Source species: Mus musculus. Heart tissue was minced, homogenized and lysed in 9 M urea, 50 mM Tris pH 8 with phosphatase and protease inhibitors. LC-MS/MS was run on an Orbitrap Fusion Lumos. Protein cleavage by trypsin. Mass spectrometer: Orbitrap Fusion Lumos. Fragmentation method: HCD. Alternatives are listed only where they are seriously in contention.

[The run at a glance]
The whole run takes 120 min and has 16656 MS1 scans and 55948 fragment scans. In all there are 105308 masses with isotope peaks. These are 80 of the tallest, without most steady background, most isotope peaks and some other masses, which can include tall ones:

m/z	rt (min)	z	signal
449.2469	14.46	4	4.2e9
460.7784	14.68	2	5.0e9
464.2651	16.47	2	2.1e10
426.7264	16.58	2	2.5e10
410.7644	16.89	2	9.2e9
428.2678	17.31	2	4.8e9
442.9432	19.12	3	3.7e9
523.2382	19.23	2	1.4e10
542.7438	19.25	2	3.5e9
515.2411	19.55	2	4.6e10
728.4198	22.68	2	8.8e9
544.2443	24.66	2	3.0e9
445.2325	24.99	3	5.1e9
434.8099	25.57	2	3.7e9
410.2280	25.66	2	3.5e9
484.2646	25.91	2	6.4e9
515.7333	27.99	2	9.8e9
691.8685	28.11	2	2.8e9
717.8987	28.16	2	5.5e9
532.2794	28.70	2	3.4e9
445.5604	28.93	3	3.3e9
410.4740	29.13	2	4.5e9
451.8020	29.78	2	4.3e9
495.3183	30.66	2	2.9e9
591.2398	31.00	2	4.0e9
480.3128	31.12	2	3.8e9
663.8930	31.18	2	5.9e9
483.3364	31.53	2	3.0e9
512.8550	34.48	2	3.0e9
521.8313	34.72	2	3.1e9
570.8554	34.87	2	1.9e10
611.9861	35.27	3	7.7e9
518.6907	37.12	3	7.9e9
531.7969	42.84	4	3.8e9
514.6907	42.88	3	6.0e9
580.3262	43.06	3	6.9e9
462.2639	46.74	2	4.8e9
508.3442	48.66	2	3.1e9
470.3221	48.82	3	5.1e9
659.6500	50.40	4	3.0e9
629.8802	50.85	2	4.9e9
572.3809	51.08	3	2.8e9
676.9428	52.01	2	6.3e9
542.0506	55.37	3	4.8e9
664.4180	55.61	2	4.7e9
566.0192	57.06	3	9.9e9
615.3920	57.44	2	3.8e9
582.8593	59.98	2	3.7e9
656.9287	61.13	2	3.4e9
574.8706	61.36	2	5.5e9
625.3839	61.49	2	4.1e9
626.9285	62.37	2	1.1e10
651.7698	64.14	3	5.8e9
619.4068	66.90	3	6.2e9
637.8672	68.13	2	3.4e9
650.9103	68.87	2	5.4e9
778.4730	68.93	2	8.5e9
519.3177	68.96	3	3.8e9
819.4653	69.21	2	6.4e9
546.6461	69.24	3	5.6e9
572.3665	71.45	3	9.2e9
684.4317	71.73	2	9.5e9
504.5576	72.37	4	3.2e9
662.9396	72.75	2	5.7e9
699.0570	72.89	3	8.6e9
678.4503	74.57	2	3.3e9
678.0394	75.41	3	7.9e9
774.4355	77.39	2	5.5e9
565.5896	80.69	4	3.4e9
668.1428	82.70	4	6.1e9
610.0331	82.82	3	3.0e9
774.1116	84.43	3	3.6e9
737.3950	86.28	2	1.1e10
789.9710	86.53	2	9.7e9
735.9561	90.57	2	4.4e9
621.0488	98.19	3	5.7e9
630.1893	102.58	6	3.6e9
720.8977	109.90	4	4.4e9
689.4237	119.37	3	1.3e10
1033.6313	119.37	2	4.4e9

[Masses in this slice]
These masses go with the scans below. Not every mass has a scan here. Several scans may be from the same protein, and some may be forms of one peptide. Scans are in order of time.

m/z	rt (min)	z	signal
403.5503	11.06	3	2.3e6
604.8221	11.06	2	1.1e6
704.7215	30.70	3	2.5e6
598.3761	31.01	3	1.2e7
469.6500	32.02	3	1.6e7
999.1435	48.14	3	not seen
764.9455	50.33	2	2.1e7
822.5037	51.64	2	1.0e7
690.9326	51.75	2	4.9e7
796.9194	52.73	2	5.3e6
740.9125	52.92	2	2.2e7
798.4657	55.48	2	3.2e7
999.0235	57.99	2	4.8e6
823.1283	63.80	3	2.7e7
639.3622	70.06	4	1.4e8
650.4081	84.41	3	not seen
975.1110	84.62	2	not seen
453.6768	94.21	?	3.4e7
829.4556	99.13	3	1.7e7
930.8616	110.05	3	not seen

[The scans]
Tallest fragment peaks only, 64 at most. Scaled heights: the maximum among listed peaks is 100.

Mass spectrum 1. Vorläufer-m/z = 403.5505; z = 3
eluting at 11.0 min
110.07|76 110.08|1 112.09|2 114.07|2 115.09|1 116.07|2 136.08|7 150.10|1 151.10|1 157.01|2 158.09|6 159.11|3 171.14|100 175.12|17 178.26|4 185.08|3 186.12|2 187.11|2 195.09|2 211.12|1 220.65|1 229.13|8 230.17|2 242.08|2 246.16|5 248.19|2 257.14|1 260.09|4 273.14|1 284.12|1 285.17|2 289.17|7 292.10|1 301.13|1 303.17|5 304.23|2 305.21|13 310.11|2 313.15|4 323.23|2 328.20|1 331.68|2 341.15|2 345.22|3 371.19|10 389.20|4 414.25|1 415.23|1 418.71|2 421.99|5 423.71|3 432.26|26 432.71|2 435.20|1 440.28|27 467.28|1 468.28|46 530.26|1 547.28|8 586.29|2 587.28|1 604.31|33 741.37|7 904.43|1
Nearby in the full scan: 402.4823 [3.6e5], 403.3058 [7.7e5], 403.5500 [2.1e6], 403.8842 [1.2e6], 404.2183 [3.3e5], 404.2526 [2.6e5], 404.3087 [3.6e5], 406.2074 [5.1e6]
Top hit: (+304.21)-YHGDSVAR
Estimated probability: 99%
What each peak is:
y1	175.12
y2	246.16
y3	345.22
y4	432.26
y5	547.28
y6	604.31
y7	741.37
y7++	371.19
b1	468.28
b2++	303.17
b3++	331.68
b4++	389.20
b5++	432.71
y1-NH3	158.09
y2-NH3	229.13
y3-NH3	328.20
y4-H2O	414.25
y4-NH3	415.23
y5-NH3	530.26
y6-H2O	586.29
y6-NH3	587.28
b5-H2O++	423.71
a1	440.28
SV-CO internal	159.11
SV internal	187.11
HG internal	195.09
GDS-H2O internal	242.08
GDS internal	260.09
HGD internal	310.11
imm(H)	110.07
imm(R-NH3)	112.09
imm(Y)	136.08
whole tag	305.21

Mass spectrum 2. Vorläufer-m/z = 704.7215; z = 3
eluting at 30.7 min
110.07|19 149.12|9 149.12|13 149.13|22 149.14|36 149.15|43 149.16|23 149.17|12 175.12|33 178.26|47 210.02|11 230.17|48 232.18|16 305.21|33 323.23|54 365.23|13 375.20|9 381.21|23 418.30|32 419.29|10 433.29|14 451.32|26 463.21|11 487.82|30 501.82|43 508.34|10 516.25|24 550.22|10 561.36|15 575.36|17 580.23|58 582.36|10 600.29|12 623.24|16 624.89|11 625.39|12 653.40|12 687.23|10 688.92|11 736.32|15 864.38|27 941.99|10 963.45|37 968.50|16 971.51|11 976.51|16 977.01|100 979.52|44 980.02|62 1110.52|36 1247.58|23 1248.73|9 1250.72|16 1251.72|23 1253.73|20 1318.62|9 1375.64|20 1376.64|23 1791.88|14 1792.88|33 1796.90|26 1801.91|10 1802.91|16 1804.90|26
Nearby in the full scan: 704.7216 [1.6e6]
Top hit: (+304.21)-K(+304.21)GAHFVQLC(+57.02)C(+57.02)QR
Estimated probability: 99%
What each peak is:
y1	175.12
y3	463.21
y4	623.24
y5	736.32
y6	864.38
y7	963.45
y8	1110.52
y9	1247.58
y10	1318.62
y11	1375.64
b3++	433.29
b4++	501.82
b5++	575.36
b6++	624.89
b7++	688.92
FVQ internal	375.20
imm(H)	110.07
whole tag	305.21
b6++ iso1	625.39
y11 iso1	1376.64

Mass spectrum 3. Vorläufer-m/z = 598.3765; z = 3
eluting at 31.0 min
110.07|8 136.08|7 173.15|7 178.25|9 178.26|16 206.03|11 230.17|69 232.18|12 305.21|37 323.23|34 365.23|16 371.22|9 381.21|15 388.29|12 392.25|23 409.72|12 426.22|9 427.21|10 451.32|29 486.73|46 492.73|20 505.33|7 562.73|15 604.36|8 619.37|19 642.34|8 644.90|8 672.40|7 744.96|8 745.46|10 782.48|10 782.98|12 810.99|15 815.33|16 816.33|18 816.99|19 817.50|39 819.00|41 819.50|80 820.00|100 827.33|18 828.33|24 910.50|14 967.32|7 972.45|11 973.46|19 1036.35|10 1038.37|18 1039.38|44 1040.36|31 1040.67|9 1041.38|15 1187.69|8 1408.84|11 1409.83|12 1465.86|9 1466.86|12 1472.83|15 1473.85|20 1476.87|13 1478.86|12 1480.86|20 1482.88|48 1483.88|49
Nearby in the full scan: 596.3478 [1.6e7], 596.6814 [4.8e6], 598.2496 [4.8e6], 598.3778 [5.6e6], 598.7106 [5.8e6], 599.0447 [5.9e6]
Top hit: (+304.21)-SLNYQK(+304.21)K(+304.21)
Estimated probability: 90%
What each peak is:
y1	451.32
y5++	644.90
b1	392.25
b2	505.33
b3	619.37
b5	910.50
imm(Y)	136.08
whole tag	305.21

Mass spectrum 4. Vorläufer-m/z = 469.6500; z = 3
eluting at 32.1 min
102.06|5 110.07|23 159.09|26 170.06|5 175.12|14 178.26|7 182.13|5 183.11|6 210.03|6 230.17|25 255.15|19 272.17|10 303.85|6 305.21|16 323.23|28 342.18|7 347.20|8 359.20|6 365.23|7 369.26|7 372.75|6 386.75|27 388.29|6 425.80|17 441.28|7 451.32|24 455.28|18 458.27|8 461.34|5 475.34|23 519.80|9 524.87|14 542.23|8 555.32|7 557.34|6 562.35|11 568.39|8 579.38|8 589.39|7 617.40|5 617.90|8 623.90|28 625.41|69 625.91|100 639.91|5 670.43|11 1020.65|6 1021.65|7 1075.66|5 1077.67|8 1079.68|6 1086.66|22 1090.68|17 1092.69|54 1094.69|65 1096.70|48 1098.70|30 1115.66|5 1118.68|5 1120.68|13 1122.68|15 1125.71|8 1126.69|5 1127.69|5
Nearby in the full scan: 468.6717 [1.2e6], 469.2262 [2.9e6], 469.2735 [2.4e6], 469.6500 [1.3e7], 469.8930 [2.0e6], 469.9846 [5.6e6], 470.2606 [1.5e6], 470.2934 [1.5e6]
Top hit: (+304.21)-K(+304.21)LVVSPR
Estimated probability: 90%
What each peak is:
y1	175.12
y2	272.17
y3	359.20
y4	458.27
y5	557.34
y6	670.43
b1++	369.26
b2++	425.80
b3++	475.34
b4++	524.87
b5++	568.39
y2-NH3	255.15
y3-NH3	342.18
whole tag	305.21

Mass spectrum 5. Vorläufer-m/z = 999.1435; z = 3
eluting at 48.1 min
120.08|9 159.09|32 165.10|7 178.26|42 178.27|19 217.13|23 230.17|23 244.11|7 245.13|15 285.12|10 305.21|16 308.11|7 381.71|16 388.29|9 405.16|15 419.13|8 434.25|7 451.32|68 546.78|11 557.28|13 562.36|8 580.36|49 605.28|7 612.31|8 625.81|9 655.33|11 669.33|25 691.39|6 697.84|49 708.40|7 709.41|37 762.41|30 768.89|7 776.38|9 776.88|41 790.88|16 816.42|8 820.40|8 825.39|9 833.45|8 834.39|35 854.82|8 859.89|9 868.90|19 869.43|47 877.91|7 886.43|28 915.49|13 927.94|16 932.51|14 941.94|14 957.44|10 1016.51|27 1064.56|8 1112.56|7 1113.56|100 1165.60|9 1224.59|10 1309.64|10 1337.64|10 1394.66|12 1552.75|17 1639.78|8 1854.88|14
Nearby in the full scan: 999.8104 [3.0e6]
Top hit: (+304.21)-ERGDAVC(+57.02)TGSGWSSQPFC(+57.02)EEK(+304.21)
Estimated probability: 99%
What each peak is:
y1	451.32
y2	580.36
y3	709.41
y4	869.43
y5	1016.51
y6	1113.56
y6++	557.28
b1	434.25
b4	762.41
b4++	381.71
b5	833.45
b6	932.51
b7++	546.78
b9++	625.81
b10	1337.64
b10++	669.33
b11	1394.66
b11++	697.84
b12++	790.88
b13++	834.39
b14++	877.91
b15++	941.94
y2-H2O	562.36
y3-H2O	691.39
y7-NH3	1224.59
y7-H2O++	612.31
b5-NH3	816.42
b6-NH3	915.49
b13-H2O++	825.39
b14-H2O++	868.90
PF-CO internal	217.13
GW internal	244.11
PF internal	245.13
FC(+57.02) internal	308.11
PFC(+57.02) internal	405.16
C(+57.02)EE internal	419.13
imm(F)	120.08
imm(W)	159.09
whole tag	305.21

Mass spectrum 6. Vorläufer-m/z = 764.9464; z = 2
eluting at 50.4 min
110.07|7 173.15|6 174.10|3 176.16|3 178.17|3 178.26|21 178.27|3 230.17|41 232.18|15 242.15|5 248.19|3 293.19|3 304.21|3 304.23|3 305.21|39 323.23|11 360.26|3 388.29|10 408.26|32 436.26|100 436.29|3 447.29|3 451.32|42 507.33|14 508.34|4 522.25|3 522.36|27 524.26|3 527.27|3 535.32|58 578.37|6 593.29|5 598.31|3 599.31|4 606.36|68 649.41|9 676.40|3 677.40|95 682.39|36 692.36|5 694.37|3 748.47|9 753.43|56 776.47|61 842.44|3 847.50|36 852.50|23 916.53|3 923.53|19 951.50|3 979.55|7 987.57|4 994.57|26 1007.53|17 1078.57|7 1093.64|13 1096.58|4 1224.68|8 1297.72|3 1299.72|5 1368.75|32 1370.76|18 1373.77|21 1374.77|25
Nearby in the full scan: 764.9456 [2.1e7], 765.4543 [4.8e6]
Top hit: (+304.21)-MVAAVAC(+57.02)AK(+304.21)
Estimated probability: 99%
What each peak is:
y1	451.32
y2	522.36
y3	682.39
y4	753.43
y5	852.50
y6	923.53
y7	994.57
y8	1093.64
b1	436.26
b2	535.32
b3	606.36
b4	677.40
b5	776.47
b6	847.50
b7	1007.53
b8	1078.57
a1	408.26
a2	507.33
a3	578.37
a4	649.41
a5	748.47
VAA internal	242.15
whole tag	305.21

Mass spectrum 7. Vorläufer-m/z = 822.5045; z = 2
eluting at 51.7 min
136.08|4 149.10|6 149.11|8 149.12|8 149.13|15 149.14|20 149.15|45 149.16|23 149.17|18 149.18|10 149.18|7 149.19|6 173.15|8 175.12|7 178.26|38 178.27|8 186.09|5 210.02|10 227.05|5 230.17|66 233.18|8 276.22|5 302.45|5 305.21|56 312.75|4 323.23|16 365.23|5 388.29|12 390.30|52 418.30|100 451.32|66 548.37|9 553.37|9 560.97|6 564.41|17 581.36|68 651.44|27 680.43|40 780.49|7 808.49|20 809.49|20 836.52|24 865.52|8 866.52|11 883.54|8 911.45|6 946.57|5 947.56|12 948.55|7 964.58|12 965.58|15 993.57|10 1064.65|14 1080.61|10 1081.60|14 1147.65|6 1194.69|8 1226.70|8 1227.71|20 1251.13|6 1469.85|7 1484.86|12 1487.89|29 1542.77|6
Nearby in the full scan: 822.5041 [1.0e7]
Top hit: (+304.21)-IYVQGQSLK(+304.21)
Estimated probability: 99%
What each peak is:
y1	451.32
y2	564.41
y3	651.44
y5	836.52
y6	964.58
y8	1226.70
b1	418.30
b2	581.36
b3	680.43
b4	808.49
b5	865.52
b6	993.57
b7	1080.61
y6-H2O	946.57
y6-NH3	947.56
a1	390.30
a2	553.37
a4	780.49
a6	965.58
QG internal	186.09
imm(Y)	136.08
whole tag	305.21
b4 iso1	809.49

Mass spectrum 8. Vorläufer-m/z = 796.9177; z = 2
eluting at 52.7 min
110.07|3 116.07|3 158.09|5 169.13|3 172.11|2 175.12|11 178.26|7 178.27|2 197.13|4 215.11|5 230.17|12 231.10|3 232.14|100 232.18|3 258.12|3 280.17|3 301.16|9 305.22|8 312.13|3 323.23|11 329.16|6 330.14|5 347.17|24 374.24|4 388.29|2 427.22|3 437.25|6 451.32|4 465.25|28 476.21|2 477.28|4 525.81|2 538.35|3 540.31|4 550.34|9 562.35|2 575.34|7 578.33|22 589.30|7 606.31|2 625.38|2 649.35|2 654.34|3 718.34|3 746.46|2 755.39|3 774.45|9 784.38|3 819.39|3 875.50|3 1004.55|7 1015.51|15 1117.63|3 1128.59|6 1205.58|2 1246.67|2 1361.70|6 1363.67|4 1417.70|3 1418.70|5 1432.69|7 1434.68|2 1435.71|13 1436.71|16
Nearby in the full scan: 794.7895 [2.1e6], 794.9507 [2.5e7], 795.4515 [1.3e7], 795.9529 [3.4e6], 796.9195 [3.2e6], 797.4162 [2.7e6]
Top hit: (+304.21)-C(+57.02)LPVTELEN(+0.98)GR
Estimated probability: 99%
What each peak is:
y1	175.12
y2	232.14
y3	347.17
y4	476.21
y5	589.30
y6	718.34
y7	819.39
y9	1015.51
y10	1128.59
b1	465.25
b2	578.33
b4	774.45
b5	875.50
b6	1004.55
b7	1117.63
b8	1246.67
b9	1361.70
y1-NH3	158.09
y2-NH3	215.11
y3-H2O	329.16
y3-NH3	330.14
a1	437.25
a2	550.34
a4	746.46
PV-CO internal	169.13
PV internal	197.13
TE internal	231.10
PVTE internal	427.22
PVTEL internal	540.31
whole tag	305.22

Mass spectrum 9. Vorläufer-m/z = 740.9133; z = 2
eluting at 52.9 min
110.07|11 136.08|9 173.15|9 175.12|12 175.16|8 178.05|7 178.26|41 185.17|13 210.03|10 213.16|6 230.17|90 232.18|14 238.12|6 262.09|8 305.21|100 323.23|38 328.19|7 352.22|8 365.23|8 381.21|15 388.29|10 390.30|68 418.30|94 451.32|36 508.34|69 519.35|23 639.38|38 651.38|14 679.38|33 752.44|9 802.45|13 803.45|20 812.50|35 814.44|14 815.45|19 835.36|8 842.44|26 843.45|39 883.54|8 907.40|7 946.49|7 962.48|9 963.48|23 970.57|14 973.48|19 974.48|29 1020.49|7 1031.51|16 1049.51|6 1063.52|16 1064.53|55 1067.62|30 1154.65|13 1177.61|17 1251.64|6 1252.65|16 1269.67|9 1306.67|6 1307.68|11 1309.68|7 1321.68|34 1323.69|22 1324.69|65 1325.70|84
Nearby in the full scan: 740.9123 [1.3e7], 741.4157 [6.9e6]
Top hit: (+304.21)-ITC(+57.02)YMGK(+304.21)
Estimated probability: 99%
What each peak is:
y1	451.32
y2	508.34
y3	639.38
y4	802.45
y5	962.48
y6	1063.52
b1	418.30
b2	519.35
b3	679.38
b4	842.44
b5	973.48
a1	390.30
a3	651.38
a4	814.44
imm(Y)	136.08
whole tag	305.21

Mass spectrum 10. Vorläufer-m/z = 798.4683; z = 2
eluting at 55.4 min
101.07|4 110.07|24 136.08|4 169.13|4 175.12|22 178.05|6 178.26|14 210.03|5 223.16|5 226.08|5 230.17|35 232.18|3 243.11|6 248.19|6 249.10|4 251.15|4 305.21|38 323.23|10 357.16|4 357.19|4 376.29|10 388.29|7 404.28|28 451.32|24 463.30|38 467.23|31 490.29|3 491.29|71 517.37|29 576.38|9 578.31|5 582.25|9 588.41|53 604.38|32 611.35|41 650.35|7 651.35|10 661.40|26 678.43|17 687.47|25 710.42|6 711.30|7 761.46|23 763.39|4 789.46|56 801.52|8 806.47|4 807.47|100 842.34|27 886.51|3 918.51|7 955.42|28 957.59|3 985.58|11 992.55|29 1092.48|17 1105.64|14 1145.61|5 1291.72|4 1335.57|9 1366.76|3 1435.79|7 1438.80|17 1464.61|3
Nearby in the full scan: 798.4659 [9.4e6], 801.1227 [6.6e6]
Top hit: (+304.21)-WIGQPVC(+57.02)K(+304.21)
Estimated probability: 99%
What each peak is:
y1	451.32
y2	611.35
y3	710.42
y4	807.47
y6	992.55
y7	1105.64
b1	491.29
b2	604.38
b3	661.40
b4	789.46
b5	886.51
b6	985.58
b7	1145.61
y5-NH3	918.51
a1	463.30
a2	576.38
a4	761.46
a6	957.59
PVC(+57.02) internal	357.16
imm(Q)	101.07
whole tag	305.21
Probable co-eluting peptide: (+304.21)-VLAVNQENEHLMEDYER, charge 3, m/z 798.40; its peaks: y1 175.12, y3 467.23, b2 517.37, y4 582.25, b3 588.41, b4 687.47, y5 711.30, b5 801.52, y6 842.34, y7 955.42, y8 1092.48, y10 1335.57, y11 1464.61

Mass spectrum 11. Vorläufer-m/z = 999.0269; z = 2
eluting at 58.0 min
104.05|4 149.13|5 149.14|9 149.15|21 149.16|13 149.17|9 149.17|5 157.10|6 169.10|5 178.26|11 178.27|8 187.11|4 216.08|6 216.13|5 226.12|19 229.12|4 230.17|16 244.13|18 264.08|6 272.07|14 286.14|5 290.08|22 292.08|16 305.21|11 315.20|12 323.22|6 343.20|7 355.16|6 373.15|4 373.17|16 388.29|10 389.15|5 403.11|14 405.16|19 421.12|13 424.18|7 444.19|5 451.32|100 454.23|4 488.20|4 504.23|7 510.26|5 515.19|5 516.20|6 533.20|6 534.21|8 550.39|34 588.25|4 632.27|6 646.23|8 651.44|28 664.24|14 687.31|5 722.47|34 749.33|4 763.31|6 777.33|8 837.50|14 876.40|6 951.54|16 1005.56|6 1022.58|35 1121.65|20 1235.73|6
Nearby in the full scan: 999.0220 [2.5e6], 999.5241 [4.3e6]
Top hit: VSGVEC(+57.02)MIVANDATVK(+304.21)
Estimated probability: 99%
What each peak is:
y1	451.32
y2	550.39
y3	651.44
y4	722.47
y5	837.50
y6	951.54
y7	1022.58
y8	1121.65
b2	187.11
b3	244.13
b4	343.20
b6	632.27
b7	763.31
b8	876.40
b2-H2O	169.10
b3-H2O	226.12
b5-H2O	454.23
a3	216.13
a4	315.20
GV internal	157.10
VE internal	229.12
C(+57.02)M-CO internal	264.08
EC(+57.02)-H2O internal	272.07
GVE internal	286.14
EC(+57.02) internal	290.08
C(+57.02)M internal	292.08
SGVE internal	373.17
VEC(+57.02) internal	389.15
EC(+57.02)M-H2O internal	403.11
C(+57.02)MI internal	405.16
EC(+57.02)M internal	421.12
C(+57.02)MIV internal	504.23
EC(+57.02)MI internal	534.21
imm(M)	104.05
whole tag	305.21

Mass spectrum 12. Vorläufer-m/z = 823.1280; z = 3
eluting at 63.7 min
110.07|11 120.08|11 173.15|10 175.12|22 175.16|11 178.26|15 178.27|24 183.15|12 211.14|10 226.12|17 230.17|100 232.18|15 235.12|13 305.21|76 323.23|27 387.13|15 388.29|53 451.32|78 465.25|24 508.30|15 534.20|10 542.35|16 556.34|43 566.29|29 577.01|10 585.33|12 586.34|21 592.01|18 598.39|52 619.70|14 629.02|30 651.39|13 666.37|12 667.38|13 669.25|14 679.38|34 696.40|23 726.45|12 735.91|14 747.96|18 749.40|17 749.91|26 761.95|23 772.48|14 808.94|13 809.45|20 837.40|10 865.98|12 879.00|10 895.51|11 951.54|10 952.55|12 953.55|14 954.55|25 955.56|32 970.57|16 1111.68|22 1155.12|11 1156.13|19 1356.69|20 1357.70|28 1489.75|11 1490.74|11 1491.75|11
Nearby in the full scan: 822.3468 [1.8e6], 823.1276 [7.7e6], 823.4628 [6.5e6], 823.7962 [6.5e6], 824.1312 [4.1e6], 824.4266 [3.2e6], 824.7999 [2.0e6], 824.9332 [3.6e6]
Top hit: (+304.21)-C(+57.02)TLK(+304.21)PC(+57.02)EFPQFK(+304.21)
Estimated probability: 99%
What each peak is:
y1	451.32
y2	598.39
y3	726.45
y5	970.57
y8	1356.69
y10++	951.54
b1	465.25
b2	566.29
b3	679.38
b4	1111.68
b4++	556.34
b7++	749.40
y5-NH3	953.55
a3	651.39
PC(+57.02)E internal	387.13
PC(+57.02)EF internal	534.20
imm(F)	120.08
whole tag	305.21
b7++ iso1	749.91
y8 iso1	1357.70

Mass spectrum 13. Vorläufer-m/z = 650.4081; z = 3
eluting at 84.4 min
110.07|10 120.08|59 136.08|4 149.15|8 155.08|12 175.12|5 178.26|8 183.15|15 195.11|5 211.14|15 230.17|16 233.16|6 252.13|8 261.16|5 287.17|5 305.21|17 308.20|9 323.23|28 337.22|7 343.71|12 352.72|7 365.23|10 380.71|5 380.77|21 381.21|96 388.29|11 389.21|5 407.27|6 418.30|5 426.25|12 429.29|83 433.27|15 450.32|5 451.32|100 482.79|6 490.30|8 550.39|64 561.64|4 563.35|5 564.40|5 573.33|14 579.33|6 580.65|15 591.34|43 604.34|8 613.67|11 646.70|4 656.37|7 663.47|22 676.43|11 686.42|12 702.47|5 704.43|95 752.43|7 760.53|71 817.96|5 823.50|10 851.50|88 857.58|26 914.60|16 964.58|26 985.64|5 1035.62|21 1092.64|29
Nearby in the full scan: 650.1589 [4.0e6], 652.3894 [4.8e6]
Top hit: (+304.21)-QGTIFLAGPPLVK(+304.21)
Estimated probability: 99%
What each peak is:
y1	451.32
y2	550.39
y3	663.47
y4	760.53
y4++	380.77
y5	857.58
y5++	429.29
y6	914.60
y7	985.64
b1	433.27
b2	490.30
b3	591.34
b4	704.43
b5	851.50
b6	964.58
b7	1035.62
b8	1092.64
b3-H2O	573.33
b4-H2O	686.42
a3	563.35
a4	676.43
a5	823.50
GP internal	155.08
PL-CO internal	183.15
PP internal	195.11
PL internal	211.14
IF-CO internal	233.16
GPP internal	252.13
IF internal	261.16
PPL internal	308.20
PPLV internal	407.27
imm(F)	120.08
whole tag	305.21

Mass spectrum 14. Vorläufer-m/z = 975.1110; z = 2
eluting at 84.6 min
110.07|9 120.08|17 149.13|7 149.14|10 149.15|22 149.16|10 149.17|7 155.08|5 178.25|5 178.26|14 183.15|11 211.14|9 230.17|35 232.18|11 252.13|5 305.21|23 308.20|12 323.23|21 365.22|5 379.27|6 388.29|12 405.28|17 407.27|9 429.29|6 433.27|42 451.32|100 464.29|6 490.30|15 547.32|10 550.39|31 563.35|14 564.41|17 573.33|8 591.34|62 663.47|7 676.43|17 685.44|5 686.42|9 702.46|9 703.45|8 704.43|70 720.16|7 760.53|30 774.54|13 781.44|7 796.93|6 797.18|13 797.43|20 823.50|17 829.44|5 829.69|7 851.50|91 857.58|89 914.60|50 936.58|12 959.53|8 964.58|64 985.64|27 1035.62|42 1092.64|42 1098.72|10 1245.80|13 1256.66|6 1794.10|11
The same neutral mass as scan 13, at another charge and at about the same time. Shared peaks include that scan's b8, y1, y2, y3, y4, y5, y6 and y7.
Top hit: (+304.21)-QGTIFLAGPPLVK(+304.21)
Estimated probability: 99%
What each peak is:
y1	451.32
y2	550.39
y3	663.47
y4	760.53
y5	857.58
y6	914.60
y7	985.64
y8	1098.72
y9	1245.80
b1	433.27
b2	490.30
b3	591.34
b4	704.43
b5	851.50
b6	964.58
b7	1035.62
b8	1092.64
b3-H2O	573.33
b4-H2O	686.42
a1	405.28
a3	563.35
a4	676.43
a5	823.50
a6	936.58
GP internal	155.08
PL-CO internal	183.15
PL internal	211.14
GPP internal	252.13
PPL internal	308.20
GPPL internal	365.22
PPLV internal	407.27
imm(F)	120.08
whole tag	305.21

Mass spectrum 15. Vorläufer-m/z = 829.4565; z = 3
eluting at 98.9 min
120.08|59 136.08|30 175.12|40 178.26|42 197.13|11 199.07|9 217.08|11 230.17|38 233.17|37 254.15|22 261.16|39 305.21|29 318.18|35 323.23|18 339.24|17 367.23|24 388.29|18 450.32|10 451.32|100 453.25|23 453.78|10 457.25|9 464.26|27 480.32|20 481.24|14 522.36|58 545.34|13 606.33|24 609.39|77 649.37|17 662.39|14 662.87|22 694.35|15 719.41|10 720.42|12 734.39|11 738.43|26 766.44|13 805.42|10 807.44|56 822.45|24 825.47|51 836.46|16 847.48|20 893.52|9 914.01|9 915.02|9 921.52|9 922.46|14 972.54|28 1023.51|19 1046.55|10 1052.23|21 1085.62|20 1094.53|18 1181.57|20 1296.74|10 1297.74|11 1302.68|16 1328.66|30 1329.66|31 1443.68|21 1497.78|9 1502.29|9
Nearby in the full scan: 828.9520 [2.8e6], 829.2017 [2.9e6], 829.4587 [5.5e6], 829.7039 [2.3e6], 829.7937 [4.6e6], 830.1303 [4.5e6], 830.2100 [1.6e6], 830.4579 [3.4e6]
Top hit: IFGYPVGIIGNNGVLFSESAK(+304.21)
Estimated probability: 99%
What each peak is:
y1	451.32
y2	522.36
y3	609.39
y4	738.43
y5	825.47
y6	972.54
y7	1085.62
b2	261.16
b3	318.18
b4	481.24
b7	734.39
b8	847.48
b13	1302.68
y4-H2O	720.42
a2	233.17
a4	453.25
PV internal	197.13
SE-H2O internal	199.07
SE internal	217.08
PVG internal	254.15
PVGI internal	367.23
PVGII internal	480.32
imm(F)	120.08
imm(Y)	136.08
whole tag	305.21

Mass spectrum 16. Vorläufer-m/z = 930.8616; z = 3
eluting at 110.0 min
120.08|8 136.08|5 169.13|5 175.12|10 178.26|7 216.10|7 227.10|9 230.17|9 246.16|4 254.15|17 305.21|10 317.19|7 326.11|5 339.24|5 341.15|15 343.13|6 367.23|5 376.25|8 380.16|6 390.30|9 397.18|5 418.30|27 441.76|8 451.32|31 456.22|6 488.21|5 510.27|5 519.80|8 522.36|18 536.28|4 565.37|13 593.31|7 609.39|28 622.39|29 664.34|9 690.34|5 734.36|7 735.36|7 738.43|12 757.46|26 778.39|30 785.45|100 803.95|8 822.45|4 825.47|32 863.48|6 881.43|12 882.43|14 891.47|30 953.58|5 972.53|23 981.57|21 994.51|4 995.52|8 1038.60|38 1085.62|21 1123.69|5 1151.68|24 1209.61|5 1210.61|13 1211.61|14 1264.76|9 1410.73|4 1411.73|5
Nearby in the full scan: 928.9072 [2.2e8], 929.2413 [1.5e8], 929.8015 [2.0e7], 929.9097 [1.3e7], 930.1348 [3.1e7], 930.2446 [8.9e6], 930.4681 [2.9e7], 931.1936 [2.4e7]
Relative to scan 15, this peptide measures about 304.22 Da heavier. Shared peaks include scan 15's y1, y2, y3, y4, y5, y6 and y7. Moved by the same mass: that scan's b2 to 565.37, b3 to 622.39, b4 to 785.45, b7 to 1038.60, b8 to 1151.68.
Top hit: (+304.21)-IFGYPVGIIGNNGVLFSESAK(+304.21)
Estimated probability: 99%
What each peak is:
y1	451.32
y2	522.36
y3	609.39
y4	738.43
y5	825.47
y6	972.53
y7	1085.62
b1	418.30
b2	565.37
b3	622.39
b4	785.45
b6	981.57
b7	1038.60
b8	1151.68
b9	1264.76
a1	390.30
a4	757.46
a6	953.58
PVG internal	254.15
GNNG internal	343.13
PVGI internal	367.23
imm(F)	120.08
imm(Y)	136.08
whole tag	305.21
Probable co-eluting peptide: (+304.21)-AC(+57.02)GANLPENFSISQIFSQAMAAR, charge 3, m/z 929.80; its peaks: y1 175.12, y2 246.16, y3 317.19, b2 536.28, b3 593.31, b4 664.34, y7 734.36, b5 778.39, y8 881.43, b6 891.47, y9 994.51, y11 1209.61

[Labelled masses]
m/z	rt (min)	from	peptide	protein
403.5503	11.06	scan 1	(+304.21)-YHGDSVAR	Mccc2
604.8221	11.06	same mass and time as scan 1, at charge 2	(+304.21)-YHGDSVAR	Mccc2
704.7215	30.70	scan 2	(+304.21)-K(+304.21)GAHFVQLC(+57.02)C(+57.02)QR	Mccc2
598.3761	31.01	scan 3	(+304.21)-SLNYQK(+304.21)K(+304.21)	Mccc2
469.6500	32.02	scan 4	(+304.21)-K(+304.21)LVVSPR	Cfh
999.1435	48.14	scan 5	(+304.21)-ERGDAVC(+57.02)TGSGWSSQPFC(+57.02)EEK(+304.21)	Cfh
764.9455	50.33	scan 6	(+304.21)-MVAAVAC(+57.02)AK(+304.21)	Mccc2
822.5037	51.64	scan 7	(+304.21)-IYVQGQSLK(+304.21)	a variant or close relative of Cfh
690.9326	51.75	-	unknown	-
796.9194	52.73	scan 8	(+304.21)-C(+57.02)LPVTELEN(+0.98)GR	Cfh
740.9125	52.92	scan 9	(+304.21)-ITC(+57.02)YMGK(+304.21)	Cfh
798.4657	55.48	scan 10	(+304.21)-WIGQPVC(+57.02)K(+304.21)	Cfh
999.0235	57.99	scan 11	VSGVEC(+57.02)MIVANDATVK(+304.21)	Mccc2
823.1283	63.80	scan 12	(+304.21)-C(+57.02)TLK(+304.21)PC(+57.02)EFPQFK(+304.21)	Cfh
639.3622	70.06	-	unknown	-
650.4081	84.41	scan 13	(+304.21)-QGTIFLAGPPLVK(+304.21)	Mccc2
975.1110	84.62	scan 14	(+304.21)-QGTIFLAGPPLVK(+304.21)	Mccc2
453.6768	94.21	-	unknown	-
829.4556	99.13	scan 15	IFGYPVGIIGNNGVLFSESAK(+304.21)	Mccc2
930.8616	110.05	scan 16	(+304.21)-IFGYPVGIIGNNGVLFSESAK(+304.21)	Mccc2

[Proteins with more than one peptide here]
- Scans 1, 2, 3, 6, 11, 13, 14, 15 and 16: 7 peptides of Methylcrotonoyl-CoA carboxylase beta chain, mitochondrial (Mccc2, Q3ULD5). These scans cover residues 23-30, 126-141, 236-248, 293-299, 362-394 and 425-433 of its 563 residues.
- Scans 4, 5, 7, 8, 9, 10 and 12: 7 peptides of Complement factor H (Cfh, P06909) or of its close relatives.